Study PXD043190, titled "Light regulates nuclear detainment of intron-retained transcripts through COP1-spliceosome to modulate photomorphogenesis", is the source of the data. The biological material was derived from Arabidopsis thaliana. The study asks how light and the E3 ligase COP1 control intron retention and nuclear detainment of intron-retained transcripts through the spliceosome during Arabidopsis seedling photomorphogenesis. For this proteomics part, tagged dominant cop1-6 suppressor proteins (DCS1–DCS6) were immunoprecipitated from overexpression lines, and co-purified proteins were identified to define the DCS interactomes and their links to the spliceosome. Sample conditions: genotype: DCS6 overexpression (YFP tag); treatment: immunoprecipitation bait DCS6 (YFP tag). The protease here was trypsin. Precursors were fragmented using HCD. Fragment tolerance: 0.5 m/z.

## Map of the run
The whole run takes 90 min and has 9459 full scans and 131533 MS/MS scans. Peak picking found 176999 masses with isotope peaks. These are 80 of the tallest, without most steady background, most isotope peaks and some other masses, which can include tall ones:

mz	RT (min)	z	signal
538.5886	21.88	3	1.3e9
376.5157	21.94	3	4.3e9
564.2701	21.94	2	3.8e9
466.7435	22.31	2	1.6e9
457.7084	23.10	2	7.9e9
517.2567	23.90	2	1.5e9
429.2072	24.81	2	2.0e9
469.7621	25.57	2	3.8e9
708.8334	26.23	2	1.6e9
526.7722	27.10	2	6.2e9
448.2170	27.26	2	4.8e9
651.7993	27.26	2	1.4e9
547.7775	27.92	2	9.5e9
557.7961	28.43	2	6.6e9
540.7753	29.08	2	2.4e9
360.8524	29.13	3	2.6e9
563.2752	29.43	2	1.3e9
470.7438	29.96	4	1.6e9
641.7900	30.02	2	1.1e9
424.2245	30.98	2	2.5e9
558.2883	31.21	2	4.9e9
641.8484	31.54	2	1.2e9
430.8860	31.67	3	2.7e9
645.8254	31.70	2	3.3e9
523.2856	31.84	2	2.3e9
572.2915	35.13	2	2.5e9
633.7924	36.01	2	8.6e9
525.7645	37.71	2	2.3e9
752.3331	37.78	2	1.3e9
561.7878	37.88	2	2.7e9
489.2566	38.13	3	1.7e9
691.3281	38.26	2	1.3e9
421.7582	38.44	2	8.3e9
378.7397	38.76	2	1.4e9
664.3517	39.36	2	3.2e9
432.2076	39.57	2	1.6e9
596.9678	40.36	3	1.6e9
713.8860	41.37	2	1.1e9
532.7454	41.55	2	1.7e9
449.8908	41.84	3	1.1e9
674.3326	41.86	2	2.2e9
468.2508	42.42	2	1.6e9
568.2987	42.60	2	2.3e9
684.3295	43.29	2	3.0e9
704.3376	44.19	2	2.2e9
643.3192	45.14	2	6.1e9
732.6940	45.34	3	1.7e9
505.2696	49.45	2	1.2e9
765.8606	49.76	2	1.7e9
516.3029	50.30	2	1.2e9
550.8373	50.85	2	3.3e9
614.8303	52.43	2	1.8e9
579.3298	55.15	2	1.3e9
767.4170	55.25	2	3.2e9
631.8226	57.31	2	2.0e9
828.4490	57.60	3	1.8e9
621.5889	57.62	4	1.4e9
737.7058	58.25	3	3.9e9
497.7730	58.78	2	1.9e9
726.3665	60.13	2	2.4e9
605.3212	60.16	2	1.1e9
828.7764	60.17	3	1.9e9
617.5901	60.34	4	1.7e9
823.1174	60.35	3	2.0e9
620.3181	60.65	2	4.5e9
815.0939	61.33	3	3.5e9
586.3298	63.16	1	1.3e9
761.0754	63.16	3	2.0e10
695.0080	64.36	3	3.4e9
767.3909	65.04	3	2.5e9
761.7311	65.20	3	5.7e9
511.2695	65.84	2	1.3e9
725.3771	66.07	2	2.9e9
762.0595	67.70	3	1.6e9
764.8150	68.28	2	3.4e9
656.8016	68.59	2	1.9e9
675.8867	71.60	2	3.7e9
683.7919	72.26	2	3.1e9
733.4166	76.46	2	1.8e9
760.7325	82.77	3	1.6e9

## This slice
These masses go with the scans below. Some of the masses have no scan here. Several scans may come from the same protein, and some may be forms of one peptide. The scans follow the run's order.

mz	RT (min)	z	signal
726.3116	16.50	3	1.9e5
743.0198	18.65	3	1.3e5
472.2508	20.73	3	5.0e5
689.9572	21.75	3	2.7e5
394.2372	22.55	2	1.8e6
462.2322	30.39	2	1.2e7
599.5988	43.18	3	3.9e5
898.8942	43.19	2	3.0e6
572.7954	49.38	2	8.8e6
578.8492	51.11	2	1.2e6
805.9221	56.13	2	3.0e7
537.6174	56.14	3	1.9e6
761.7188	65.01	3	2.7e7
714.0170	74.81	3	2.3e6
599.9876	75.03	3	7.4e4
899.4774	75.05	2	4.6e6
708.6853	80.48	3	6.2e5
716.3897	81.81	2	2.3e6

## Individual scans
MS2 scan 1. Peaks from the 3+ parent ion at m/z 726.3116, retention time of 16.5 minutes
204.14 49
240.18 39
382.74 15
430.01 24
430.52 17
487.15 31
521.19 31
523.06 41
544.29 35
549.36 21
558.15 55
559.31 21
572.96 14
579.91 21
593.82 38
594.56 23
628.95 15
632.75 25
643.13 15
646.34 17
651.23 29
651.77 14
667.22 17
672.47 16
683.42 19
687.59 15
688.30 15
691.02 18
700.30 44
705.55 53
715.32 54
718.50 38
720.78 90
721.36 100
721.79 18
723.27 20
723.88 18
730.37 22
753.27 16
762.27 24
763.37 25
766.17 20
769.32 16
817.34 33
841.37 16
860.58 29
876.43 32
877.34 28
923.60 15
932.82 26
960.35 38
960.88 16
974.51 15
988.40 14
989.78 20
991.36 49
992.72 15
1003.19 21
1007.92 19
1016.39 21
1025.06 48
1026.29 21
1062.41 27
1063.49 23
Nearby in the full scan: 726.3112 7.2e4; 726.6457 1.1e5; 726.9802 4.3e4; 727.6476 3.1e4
Identified fragments:
204.14 y2 +GK
762.27 y8
876.43 y9 +N
991.36 y10 +D
1062.41 y11 +A
753.27 y16^2
817.34 y17^2 +K
960.35 y21^2
1025.06 y22^2 +E
487.15 b5
544.29 b6 +G
672.47 b7 +K
523.06 b11^2
593.82 b13^2 +AA
688.30 y7-NH3
240.18 b2-H2O
841.37 b9-NH3
549.36 b12-H2O^2
651.23 b14^2 or y14-H2O^2
1063.49 y11 isotope
Candidate sequences: {"KEGDGGKGEGEAADNGGGEEEGK": "almost certain, 99%"}
From: Heavy metal-associated isoprenylated plant protein 7 (HIPP07, Q9C5D3)

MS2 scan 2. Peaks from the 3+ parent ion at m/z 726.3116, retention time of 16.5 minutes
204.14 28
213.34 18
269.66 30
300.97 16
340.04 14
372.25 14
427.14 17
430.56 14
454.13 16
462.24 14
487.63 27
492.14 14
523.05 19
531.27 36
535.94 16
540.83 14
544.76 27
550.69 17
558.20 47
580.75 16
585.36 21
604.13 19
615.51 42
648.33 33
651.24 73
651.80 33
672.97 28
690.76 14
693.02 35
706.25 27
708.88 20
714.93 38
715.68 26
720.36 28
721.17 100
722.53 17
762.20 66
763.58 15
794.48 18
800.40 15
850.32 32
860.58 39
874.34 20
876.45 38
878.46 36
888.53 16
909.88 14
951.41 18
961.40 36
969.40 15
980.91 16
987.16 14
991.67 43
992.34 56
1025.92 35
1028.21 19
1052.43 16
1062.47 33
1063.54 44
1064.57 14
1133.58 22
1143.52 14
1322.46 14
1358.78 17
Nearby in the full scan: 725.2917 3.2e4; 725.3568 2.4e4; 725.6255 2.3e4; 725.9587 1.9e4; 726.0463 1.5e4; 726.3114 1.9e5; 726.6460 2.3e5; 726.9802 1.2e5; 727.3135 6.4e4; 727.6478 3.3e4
The same precursor as scan 1 and at about the same time. The peaks in common include scan 1's y2, y8, y9 and y11.
Identified fragments:
204.14 y2 +GK
462.24 y4 +EE
648.33 y6 +GE
762.20 y8 +GG
876.45 y9 +N
1062.47 y11 +AD
1133.58 y12 +A
874.34 y19^2
558.20 b12^2
651.24 b14^2 +AD
951.41 y21-H2O^2
523.05 b11^2 or y11-H2O^2
720.36 precursor-H2O^3
Candidate sequences: {"KEGDGGKGEGEAADNGGGEEEGK": "highly likely, 90%"}
From: Heavy metal-associated isoprenylated plant protein 7 (HIPP07, Q9C5D3)

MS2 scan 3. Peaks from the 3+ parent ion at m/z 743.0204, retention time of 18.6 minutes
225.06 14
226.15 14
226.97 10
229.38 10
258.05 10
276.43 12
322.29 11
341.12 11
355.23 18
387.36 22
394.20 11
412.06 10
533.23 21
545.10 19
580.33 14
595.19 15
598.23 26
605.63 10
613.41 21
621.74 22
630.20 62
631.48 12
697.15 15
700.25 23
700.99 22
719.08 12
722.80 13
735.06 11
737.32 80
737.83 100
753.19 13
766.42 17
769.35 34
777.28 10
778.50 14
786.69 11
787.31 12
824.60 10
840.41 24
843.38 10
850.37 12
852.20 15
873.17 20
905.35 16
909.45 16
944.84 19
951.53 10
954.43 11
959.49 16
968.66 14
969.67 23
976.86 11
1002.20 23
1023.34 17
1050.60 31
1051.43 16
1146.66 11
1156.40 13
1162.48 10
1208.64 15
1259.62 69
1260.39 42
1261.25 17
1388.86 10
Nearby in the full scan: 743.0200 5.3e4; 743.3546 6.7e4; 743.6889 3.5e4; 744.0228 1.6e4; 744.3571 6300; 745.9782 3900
Identified fragments:
533.23 y4
777.28 y6 +DE
905.35 y7 +Q
1162.48 y9 +QE
1259.62 y10 +P
944.84 y16^2
769.35 b7
840.41 b8 +A
968.66 b9 +K
976.86 b17^2
394.20 b4-NH3
630.20 y10^2 or y16^3
737.32 precursor-H2O^3
Candidate sequences: {"KPNATQEAKPQEQDEEQEK": "almost certain, 99%"}
From: GDP-mannose transporter GONST3 (GONST3, Q9S845)

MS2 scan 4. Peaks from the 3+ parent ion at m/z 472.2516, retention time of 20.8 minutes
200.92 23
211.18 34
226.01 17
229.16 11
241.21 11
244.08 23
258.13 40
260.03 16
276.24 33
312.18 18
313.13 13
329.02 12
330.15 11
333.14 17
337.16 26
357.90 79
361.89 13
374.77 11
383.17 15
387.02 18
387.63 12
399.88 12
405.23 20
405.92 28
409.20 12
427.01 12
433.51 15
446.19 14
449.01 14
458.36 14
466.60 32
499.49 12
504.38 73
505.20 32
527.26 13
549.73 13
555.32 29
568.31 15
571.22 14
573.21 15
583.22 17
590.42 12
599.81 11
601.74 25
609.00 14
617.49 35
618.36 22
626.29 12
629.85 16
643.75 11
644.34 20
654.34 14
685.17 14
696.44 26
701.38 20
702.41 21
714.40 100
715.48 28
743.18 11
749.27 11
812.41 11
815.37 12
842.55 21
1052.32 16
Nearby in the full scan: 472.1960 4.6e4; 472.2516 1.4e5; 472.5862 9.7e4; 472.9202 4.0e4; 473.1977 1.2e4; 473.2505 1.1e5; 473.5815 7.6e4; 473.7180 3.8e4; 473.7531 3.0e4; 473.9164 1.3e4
Identified fragments:
276.24 y2 +EK
405.23 y3 +E
504.38 y4 +V
617.49 y5 +I
714.40 y6 +P
357.90 y6^2
842.55 y7 +K
458.36 b4
573.21 b5 +D
701.38 b6 +K
399.88 b7^2 +P
312.18 b3-NH3
555.32 b5-H2O
466.60 precursor-H2O^3
505.20 y4 isotope
715.48 y6 isotope
Candidate sequences: {"KAEEDKPIVEEK": "highly likely, 85%", "KAEEDKPLVEEK": "less likely, 10%"}
The I/L forms fit the peaks equally well.
From: Heavy metal-associated isoprenylated plant protein 7 (HIPP07, Q9C5D3)

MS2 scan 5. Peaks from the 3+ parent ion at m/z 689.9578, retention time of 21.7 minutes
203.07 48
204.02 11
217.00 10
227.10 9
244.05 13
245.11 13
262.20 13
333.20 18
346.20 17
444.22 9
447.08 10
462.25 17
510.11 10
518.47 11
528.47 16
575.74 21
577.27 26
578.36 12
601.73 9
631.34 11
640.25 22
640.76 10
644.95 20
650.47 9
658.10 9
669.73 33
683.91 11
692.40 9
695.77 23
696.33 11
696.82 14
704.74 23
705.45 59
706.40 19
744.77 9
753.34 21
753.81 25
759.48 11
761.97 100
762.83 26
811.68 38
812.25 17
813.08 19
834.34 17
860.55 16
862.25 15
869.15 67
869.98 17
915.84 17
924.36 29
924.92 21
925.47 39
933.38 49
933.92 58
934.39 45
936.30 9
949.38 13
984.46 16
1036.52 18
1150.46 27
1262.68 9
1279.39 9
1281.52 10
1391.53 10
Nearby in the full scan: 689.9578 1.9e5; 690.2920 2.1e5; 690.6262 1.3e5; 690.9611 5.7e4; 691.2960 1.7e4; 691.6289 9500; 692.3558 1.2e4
Identified fragments:
262.20 y2 +SR
333.20 y3 +A
462.25 y4 +E
577.27 y5 +D
705.45 y6 +K
834.34 y7 +E
949.38 y8 +D
1036.52 y9 +S
346.20 y9^3
1150.46 y10 +N
575.74 y10^2
640.25 y11^2 +E
704.74 y12^2 +E
761.97 y13^2 +N
811.68 y14^2 +V
869.15 y15^2 +D
933.38 y16^2 +E
203.07 b2 +TT
447.08 b4 +ED
245.11 y2-NH3
444.22 y4-H2O
1391.53 y12-NH3
578.36 y5 isotope
706.40 y6 isotope
Candidate sequences: {"TTEDVNEENSDEKDEASR": "almost certain, 99%"}
From: PX domain-containing protein EREL1 (EREL1, F4JTJ2)

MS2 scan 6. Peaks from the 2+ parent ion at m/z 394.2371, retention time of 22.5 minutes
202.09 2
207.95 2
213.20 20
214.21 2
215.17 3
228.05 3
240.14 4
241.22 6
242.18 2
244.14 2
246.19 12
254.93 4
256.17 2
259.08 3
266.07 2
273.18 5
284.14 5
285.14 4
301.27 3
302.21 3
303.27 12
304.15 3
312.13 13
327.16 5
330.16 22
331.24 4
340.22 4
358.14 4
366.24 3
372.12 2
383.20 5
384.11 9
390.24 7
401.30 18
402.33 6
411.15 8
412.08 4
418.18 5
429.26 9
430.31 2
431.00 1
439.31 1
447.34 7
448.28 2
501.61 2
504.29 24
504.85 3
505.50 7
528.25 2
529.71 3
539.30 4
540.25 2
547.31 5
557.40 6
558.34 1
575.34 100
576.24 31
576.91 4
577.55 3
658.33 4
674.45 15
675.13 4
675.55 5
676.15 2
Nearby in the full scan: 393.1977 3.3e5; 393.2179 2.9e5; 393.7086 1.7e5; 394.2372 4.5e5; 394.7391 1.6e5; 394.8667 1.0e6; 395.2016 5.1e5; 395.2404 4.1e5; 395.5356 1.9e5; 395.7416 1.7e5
Identified fragments:
246.19 y2 +VK
303.27 y3 +G
390.24 y4 +S
447.34 y5 +G
504.29 y6 +G
575.34 y7 +A
674.45 y8 +V
213.20 b2 +LV
284.14 b3 +A
429.26 y5-H2O
557.40 y7-H2O
448.28 y5 isotope
576.24 y7 isotope
Candidate sequences: {"LVAGGSGVK": "almost certain, 99%"}
From: D-3-phosphoglycerate dehydrogenase 1, chloroplastic (PGDH1, O49485)

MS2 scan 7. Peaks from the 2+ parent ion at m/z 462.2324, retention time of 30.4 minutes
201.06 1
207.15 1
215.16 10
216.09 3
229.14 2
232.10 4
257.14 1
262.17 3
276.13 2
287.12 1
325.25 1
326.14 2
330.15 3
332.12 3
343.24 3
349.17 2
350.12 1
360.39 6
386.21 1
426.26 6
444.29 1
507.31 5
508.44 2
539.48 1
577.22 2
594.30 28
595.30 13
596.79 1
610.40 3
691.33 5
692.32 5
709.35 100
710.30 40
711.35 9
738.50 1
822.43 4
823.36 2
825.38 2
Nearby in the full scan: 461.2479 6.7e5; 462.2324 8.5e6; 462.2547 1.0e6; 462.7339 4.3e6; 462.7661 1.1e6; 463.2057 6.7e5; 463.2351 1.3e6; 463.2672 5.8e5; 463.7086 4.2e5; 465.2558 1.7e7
Identified fragments:
232.10 y2 +GR
360.39 y3 +Q
507.31 y4 +F
594.30 y5 +S
709.35 y6 +D
822.43 y7 +I
215.16 b2 +TI
330.15 b3 +D
343.24 y3-NH3
691.33 y6-H2O
508.44 y4 isotope
595.30 y5 isotope
710.30 y6 isotope
823.36 y7 isotope
Candidate sequences: {"TIDSFQGR": "almost certain, 99%"}
From: P-loop containing nucleoside triphosphate hydrolases superfamily protein (MEE13.8, F4K1G7)

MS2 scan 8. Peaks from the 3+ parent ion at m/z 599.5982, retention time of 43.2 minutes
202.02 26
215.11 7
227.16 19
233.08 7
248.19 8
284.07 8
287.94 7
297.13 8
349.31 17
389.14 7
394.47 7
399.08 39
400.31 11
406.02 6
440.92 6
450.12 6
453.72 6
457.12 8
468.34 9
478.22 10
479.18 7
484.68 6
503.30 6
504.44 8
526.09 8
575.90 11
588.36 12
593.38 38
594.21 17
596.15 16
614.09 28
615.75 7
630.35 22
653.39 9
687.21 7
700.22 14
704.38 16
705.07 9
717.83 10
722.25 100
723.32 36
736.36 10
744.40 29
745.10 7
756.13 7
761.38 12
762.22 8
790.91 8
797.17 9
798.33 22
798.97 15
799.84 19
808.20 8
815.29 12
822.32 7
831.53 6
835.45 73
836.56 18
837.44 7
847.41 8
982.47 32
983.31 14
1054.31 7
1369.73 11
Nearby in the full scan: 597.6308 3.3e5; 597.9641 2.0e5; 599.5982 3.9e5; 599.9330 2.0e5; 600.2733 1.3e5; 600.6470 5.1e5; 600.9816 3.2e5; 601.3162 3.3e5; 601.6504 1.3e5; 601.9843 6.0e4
Identified fragments:
248.19 y2 +TK
349.31 y3 +T
478.22 y4 +E
593.38 y5 +D
297.13 y5^2
722.25 y6 +E
835.45 y7 +L
982.47 y8 +F
1369.73 y12
798.33 y14^2 +PE
202.02 b2 +SN
687.21 b7
815.29 b8 +Q
704.38 y6-H2O
399.08 b8-H2O^2
457.12 a5
594.21 y5 isotope
723.32 y6 isotope
836.56 y7 isotope
983.31 y8 isotope
Candidate sequences: {"SNPEGDSQFLEDETTK": "almost certain, 99%"}
From: mRNA cap guanine-N(7) methyltransferase 1 (At3g20650, Q9LHQ7)

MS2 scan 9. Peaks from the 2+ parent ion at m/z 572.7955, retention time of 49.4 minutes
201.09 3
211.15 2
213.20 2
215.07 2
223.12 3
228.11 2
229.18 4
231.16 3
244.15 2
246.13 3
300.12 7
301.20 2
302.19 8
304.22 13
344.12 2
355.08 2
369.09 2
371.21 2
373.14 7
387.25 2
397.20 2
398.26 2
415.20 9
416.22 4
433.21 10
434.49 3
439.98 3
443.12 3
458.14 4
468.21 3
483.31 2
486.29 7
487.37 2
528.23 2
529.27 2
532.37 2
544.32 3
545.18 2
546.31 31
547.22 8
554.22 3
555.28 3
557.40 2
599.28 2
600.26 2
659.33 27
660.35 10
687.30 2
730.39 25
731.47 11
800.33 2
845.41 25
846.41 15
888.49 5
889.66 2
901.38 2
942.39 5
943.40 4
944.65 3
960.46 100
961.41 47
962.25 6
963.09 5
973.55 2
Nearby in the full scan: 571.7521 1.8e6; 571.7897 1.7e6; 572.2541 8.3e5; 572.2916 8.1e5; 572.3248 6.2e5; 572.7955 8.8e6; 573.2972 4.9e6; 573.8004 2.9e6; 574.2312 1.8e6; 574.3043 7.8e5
Identified fragments:
304.22 y2 +ER
433.21 y3 +E
546.31 y4 +L
659.33 y5 +I
730.39 y6 +A
845.41 y7 +D
960.46 y8 +D
300.12 b3 +AID
415.20 b4 +D
486.29 b5 +A
599.28 b6 +I
529.27 y4-NH3
397.20 b4-H2O
468.21 b5-H2O
387.25 a4
487.37 b5 isotope
547.22 y4 isotope
660.35 y5 isotope
731.47 y6 isotope
846.41 y7 isotope
961.41 y8 isotope
Candidate sequences: {"AIDDAILEER": "almost certain, 99%"}
From: Adenylate kinase 4 (ADK1, O82514)

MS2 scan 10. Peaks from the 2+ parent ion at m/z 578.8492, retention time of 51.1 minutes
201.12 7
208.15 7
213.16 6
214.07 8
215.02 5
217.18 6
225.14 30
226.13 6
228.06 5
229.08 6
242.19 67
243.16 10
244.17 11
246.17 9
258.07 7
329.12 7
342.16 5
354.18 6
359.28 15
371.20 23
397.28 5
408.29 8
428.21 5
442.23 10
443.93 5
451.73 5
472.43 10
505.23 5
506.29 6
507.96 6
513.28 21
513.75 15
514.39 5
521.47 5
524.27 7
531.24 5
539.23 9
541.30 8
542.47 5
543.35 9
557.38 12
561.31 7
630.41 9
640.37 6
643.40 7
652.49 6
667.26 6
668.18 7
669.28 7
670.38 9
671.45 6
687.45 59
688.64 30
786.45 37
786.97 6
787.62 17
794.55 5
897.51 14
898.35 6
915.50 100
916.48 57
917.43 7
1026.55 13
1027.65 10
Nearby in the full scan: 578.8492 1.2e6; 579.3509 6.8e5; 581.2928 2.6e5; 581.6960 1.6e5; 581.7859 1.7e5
Identified fragments:
246.17 y2 +VK
359.28 y3 +L
472.43 y4 +L
543.35 y5 +A
630.41 y6 +S
687.45 y7 +G
786.45 y8 +V
915.50 y9 +E
242.19 b2 +LQ
371.20 b3 +E
229.08 y2-NH3
342.16 y3-NH3
670.38 y7-NH3
897.51 y9-H2O
1026.55 y10-NH3
513.28 y10-H2O^2
225.14 b2-NH3
354.18 b3-NH3
667.26 b7-H2O
214.07 a2
442.23 a4
688.64 y7 isotope
898.35 y9-H2O isotope
916.48 y9 isotope
1027.65 y10-NH3 isotope
Candidate sequences: {"LQEVGSALLVK": "almost certain, 99%"}
From: Exocyst complex component SEC15A (SEC15A, Q9LXX6)

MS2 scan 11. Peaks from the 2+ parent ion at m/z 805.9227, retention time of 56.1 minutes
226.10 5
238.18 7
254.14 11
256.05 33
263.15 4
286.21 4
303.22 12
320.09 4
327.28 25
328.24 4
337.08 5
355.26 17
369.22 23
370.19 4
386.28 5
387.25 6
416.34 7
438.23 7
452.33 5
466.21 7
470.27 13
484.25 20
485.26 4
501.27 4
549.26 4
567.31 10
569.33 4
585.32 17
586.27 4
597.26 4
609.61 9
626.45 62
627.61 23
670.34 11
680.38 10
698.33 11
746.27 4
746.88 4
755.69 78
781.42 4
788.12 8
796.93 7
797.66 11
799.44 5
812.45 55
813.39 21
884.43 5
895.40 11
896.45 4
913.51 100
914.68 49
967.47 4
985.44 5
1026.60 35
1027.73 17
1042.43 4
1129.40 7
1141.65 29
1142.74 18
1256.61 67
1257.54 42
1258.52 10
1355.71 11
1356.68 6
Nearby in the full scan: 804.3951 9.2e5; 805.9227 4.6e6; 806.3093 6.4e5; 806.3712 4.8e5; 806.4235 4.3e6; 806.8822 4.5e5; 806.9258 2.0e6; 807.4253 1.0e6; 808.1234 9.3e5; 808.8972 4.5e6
Identified fragments:
303.22 y2 +QR
416.34 y3 +I
626.45 y5 +PL
812.45 y7 +GE
913.51 y8 +T
1026.60 y9 +I
1141.65 y10 +D
1256.61 y11 +D
1355.71 y12 +V
755.69 y14^2 +PG
256.05 b3 +TPG
355.26 b4 +V
470.27 b5 +D
585.32 b6 +D
698.33 b7 +I
799.44 b8 +T
985.44 b10 +GE
286.21 y2-NH3
238.18 b3-H2O
337.08 b4-H2O
452.33 b5-H2O
567.31 b6-H2O
680.38 b7-H2O
781.42 b8-H2O
967.47 b10-H2O
327.28 a4
670.34 a7
796.93 precursor-H2O^2
586.27 b6 isotope
627.61 y5 isotope
813.39 y7 isotope
914.68 y8 isotope
1027.73 y9 isotope
1142.74 y10 isotope
1257.54 y11 isotope
1356.68 y12 isotope
Candidate sequences: {"TPGVDDITGEPLIQR": "almost certain, 99%"}
From: Adenylate kinase 4 (ADK1, O82514)

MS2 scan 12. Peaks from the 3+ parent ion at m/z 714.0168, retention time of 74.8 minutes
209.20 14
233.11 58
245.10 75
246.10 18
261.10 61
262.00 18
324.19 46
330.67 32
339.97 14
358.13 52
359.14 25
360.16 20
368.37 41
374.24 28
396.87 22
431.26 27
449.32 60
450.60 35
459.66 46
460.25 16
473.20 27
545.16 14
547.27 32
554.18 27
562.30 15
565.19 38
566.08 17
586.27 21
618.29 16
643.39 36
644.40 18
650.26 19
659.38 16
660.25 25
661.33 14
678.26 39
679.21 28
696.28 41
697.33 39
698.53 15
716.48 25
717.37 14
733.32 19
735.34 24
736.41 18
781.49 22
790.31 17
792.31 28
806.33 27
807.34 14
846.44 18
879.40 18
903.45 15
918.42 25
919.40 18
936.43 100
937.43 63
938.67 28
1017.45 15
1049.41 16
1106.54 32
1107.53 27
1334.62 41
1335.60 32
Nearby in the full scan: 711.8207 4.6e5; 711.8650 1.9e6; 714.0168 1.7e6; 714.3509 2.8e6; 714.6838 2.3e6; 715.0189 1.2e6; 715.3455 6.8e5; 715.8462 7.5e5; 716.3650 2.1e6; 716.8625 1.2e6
Identified fragments:
449.32 y4
562.30 y5 +L
806.33 y7 +PM(ox)
209.20 b2 +HA
324.19 b3 +D
565.19 b6 +PGS
678.26 b7 +L
735.34 b8 +G
368.37 b8^2
792.31 b9 +G
396.87 b9^2
879.40 b10 +S
936.43 b11 +G
1049.41 b12 +L
1106.54 b13 +G
554.18 b13^2
1334.62 b15 +LD
716.48 b16^2 +P
790.31 b17^2 +M(ox)
846.44 b18^2 +L
431.26 y4-H2O
903.45 y8-H2O
547.27 b6-H2O
660.25 b7-H2O
918.42 b11-H2O
459.66 b11-H2O^2
566.08 b6 isotope
807.34 y7 isotope
919.40 b11-H2O isotope
937.43 b11 isotope
1107.53 b13 isotope
1335.60 b15 isotope
Candidate sequences: {"HADPGSLGGSGLGLDPM(ox)LPYLG": "almost certain, 99%"}
From: P-loop containing nucleoside triphosphate hydrolases superfamily protein (MEE13.8, F4K1G7)

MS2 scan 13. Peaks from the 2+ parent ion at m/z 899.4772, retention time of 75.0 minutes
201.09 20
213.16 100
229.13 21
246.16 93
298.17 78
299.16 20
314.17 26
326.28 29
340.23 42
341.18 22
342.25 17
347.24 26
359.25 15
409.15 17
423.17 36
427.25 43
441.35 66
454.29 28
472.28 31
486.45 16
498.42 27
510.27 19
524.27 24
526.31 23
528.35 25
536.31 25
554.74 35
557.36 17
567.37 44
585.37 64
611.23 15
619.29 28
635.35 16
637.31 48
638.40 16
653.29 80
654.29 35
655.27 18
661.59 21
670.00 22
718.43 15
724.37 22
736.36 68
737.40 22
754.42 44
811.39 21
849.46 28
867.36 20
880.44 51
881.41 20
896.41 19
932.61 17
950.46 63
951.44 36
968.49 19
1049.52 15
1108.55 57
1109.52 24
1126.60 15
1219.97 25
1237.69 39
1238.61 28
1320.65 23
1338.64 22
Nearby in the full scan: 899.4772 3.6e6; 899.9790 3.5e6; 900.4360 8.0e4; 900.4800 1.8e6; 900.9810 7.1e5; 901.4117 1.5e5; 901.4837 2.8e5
Identified fragments:
246.16 y2 +VQ
347.24 y3 +T
213.16 b2 +VL
326.28 b3 +L
441.35 b4 +D
498.42 b5 +G
585.37 b6 +S
811.39 b8 +PE
1108.55 b11 +SPL
1237.69 b12 +E
1338.64 b13 +T
229.13 y2-NH3
567.37 b6-H2O
880.44 b9-H2O
1320.65 b13-H2O
298.17 a3
557.36 a6
881.41 b9-H2O isotope
1109.52 b11 isotope
1238.61 b12 isotope
Candidate sequences: {"VLLDGSPESPLETITVQ": "almost certain, 99%"}
From: D-3-phosphoglycerate dehydrogenase 1, chloroplastic (PGDH1, O49485)

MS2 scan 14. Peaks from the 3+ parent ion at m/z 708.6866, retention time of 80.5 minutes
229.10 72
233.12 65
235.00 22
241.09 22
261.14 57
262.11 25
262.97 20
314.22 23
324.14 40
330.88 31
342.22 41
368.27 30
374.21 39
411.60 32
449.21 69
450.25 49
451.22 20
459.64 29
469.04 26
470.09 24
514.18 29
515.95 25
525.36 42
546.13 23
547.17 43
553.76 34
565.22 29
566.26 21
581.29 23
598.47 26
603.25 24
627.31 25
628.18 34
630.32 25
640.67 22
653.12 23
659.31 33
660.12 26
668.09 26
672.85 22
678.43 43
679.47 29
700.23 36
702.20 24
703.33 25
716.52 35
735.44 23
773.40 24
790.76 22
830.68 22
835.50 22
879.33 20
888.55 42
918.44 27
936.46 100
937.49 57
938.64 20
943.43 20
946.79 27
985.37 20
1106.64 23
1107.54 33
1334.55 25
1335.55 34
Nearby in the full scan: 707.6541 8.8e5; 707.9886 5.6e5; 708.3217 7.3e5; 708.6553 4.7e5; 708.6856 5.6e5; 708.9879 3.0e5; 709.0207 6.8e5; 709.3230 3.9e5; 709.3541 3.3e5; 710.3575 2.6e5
Against scan 12, the neutral mass is about 15.99 Da lighter. Shared peaks include that scan's b8^2, b10, b11, b13, b13^2, b15, b16^2 and y4.
Identified fragments:
449.21 y4
324.14 b3 +HAD
565.22 b6 +PGS
678.43 b7 +L
735.44 b8 +G
368.27 b8^2
879.33 b10 +GS
936.46 b11 +G
469.04 b11^2
525.36 b12^2 +L
1106.64 b13 +G
553.76 b13^2
1334.55 b15 +LD
668.09 b15^2
716.52 b16^2 +P
547.17 b6-H2O
918.44 b11-H2O
937.49 b11 isotope
Candidate sequences: {"HADPGSLGGSGLGLDPMLPYLG": "almost certain, 99%"}
From: P-loop containing nucleoside triphosphate hydrolases superfamily protein (MEE13.8, F4K1G7)

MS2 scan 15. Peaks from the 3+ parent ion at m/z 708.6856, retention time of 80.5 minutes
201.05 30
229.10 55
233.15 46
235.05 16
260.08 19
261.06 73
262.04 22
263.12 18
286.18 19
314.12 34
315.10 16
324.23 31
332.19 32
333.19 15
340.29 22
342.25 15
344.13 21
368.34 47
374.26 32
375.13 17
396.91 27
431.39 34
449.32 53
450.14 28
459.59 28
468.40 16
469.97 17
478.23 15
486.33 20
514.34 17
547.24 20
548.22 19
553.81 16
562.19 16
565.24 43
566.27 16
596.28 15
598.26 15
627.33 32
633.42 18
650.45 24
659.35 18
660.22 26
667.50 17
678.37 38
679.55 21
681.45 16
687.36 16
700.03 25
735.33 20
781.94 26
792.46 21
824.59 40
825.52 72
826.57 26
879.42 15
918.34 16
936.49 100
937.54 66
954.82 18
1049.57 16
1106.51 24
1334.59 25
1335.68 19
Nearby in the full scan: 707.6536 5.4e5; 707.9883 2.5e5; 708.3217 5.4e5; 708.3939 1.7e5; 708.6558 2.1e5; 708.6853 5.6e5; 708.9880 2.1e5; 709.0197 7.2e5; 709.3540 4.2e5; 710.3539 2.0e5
Same precursor as scan 14 and at about the same time. The peaks in common include that scan's b8, b8^2, b10, b11, b13, b13^2, b15 and y4.
Identified fragments:
449.32 y4
324.23 b3 +HAD
478.23 b5 +PG
565.24 b6 +S
678.37 b7 +L
735.33 b8 +G
368.34 b8^2
792.46 b9 +G
396.91 b9^2
879.42 b10 +S
936.49 b11 +G
1049.57 b12 +L
1106.51 b13 +G
553.81 b13^2
1334.59 b15 +LD
781.94 b17^2 +PM
547.24 b6-H2O
431.39 y4-H2O or b10-H2O^2
566.27 b6 isotope
679.55 b7 isotope
937.54 b11 isotope
1335.68 b15 isotope
Candidate sequences: {"HADPGSLGGSGLGLDPMLPYLG": "almost certain, 99%"}
From: P-loop containing nucleoside triphosphate hydrolases superfamily protein (MEE13.8, F4K1G7)

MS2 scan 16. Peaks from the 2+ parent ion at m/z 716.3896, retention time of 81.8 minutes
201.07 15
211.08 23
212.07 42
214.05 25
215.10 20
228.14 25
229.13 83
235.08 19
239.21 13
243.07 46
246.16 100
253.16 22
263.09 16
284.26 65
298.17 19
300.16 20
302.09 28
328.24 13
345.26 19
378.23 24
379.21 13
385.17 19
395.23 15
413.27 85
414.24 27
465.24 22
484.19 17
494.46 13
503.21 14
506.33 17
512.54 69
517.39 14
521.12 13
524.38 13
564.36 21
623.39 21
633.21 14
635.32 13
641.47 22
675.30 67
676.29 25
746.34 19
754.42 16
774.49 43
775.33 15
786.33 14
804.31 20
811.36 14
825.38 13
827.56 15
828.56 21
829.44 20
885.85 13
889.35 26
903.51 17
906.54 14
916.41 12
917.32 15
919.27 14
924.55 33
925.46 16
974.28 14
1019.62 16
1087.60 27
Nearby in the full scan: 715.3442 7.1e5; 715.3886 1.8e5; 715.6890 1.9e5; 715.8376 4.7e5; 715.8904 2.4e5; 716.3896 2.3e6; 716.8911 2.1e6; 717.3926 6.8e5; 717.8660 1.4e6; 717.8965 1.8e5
Identified fragments:
246.16 y2 +NL
345.26 y3 +V
1019.62 y9
284.26 b3 +GII
413.27 b4 +E
623.39 b6 +PI
825.38 b8 +SD
924.55 b9 +V
1087.60 b10 +Y
228.14 y2-H2O
229.13 y2-NH3
328.24 y3-NH3
395.23 b4-H2O
906.54 b9-H2O
414.24 b4 isotope
925.46 b9 isotope
Candidate sequences: {"GIIEPISDVYVNL": "almost certain, 99%"}
From: D-3-phosphoglycerate dehydrogenase 1, chloroplastic (PGDH1, O49485)

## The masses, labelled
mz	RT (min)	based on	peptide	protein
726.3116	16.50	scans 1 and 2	KEGDGGKGEGEAADNGGGEEEGK	HIPP07
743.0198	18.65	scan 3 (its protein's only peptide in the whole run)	KPNATQEAKPQEQDEEQEK	GONST3 (rests on one peptide)
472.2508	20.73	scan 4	KAEEDKPIVEEK	HIPP07
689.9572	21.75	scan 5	TTEDVNEENSDEKDEASR	EREL1
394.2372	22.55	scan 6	LVAGGSGVK	PGDH1
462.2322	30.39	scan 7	TIDSFQGR	MEE13.8
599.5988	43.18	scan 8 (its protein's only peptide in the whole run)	SNPEGDSQFLEDETTK	At3g20650 (rests on one peptide)
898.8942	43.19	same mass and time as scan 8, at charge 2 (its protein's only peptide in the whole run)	SNPEGDSQFLEDETTK	At3g20650 (rests on one peptide)
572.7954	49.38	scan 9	AIDDAILEER	ADK1
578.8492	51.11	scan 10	LQEVGSALLVK	SEC15A
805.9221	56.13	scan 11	TPGVDDITGEPLIQR	ADK1
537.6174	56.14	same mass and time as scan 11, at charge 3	TPGVDDITGEPLIQR	ADK1
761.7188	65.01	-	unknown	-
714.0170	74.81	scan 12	HADPGSLGGSGLGLDPM(ox)LPYLG	MEE13.8
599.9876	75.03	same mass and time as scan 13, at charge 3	VLLDGSPESPLETITVQ	PGDH1
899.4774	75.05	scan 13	VLLDGSPESPLETITVQ	PGDH1
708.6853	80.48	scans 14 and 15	HADPGSLGGSGLGLDPMLPYLG	MEE13.8
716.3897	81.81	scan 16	GIIEPISDVYVNL	PGDH1

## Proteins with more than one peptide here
- Scans 1, 2 and 4: 2 peptides of Heavy metal-associated isoprenylated plant protein 7 (HIPP07, Q9C5D3). These scans cover residues 152-163 and 284-306 of its 355 residues.
- Scans 6, 13 and 16: 3 peptides of D-3-phosphoglycerate dehydrogenase 1, chloroplastic (PGDH1, O49485). These scans cover residues 402-410, 437-449 and 468-484 of its 603 residues.
- Scans 7, 12, 14 and 15: 2 peptides of P-loop containing nucleoside triphosphate hydrolases superfamily protein (MEE13.8, F4K1G7). These scans cover residues 865-872 and 940-961 of its 961 residues.
- Scans 9 and 11: 2 peptides of Adenylate kinase 4 (ADK1, O82514). These scans cover residues 147-156 and 179-193 of its 246 residues.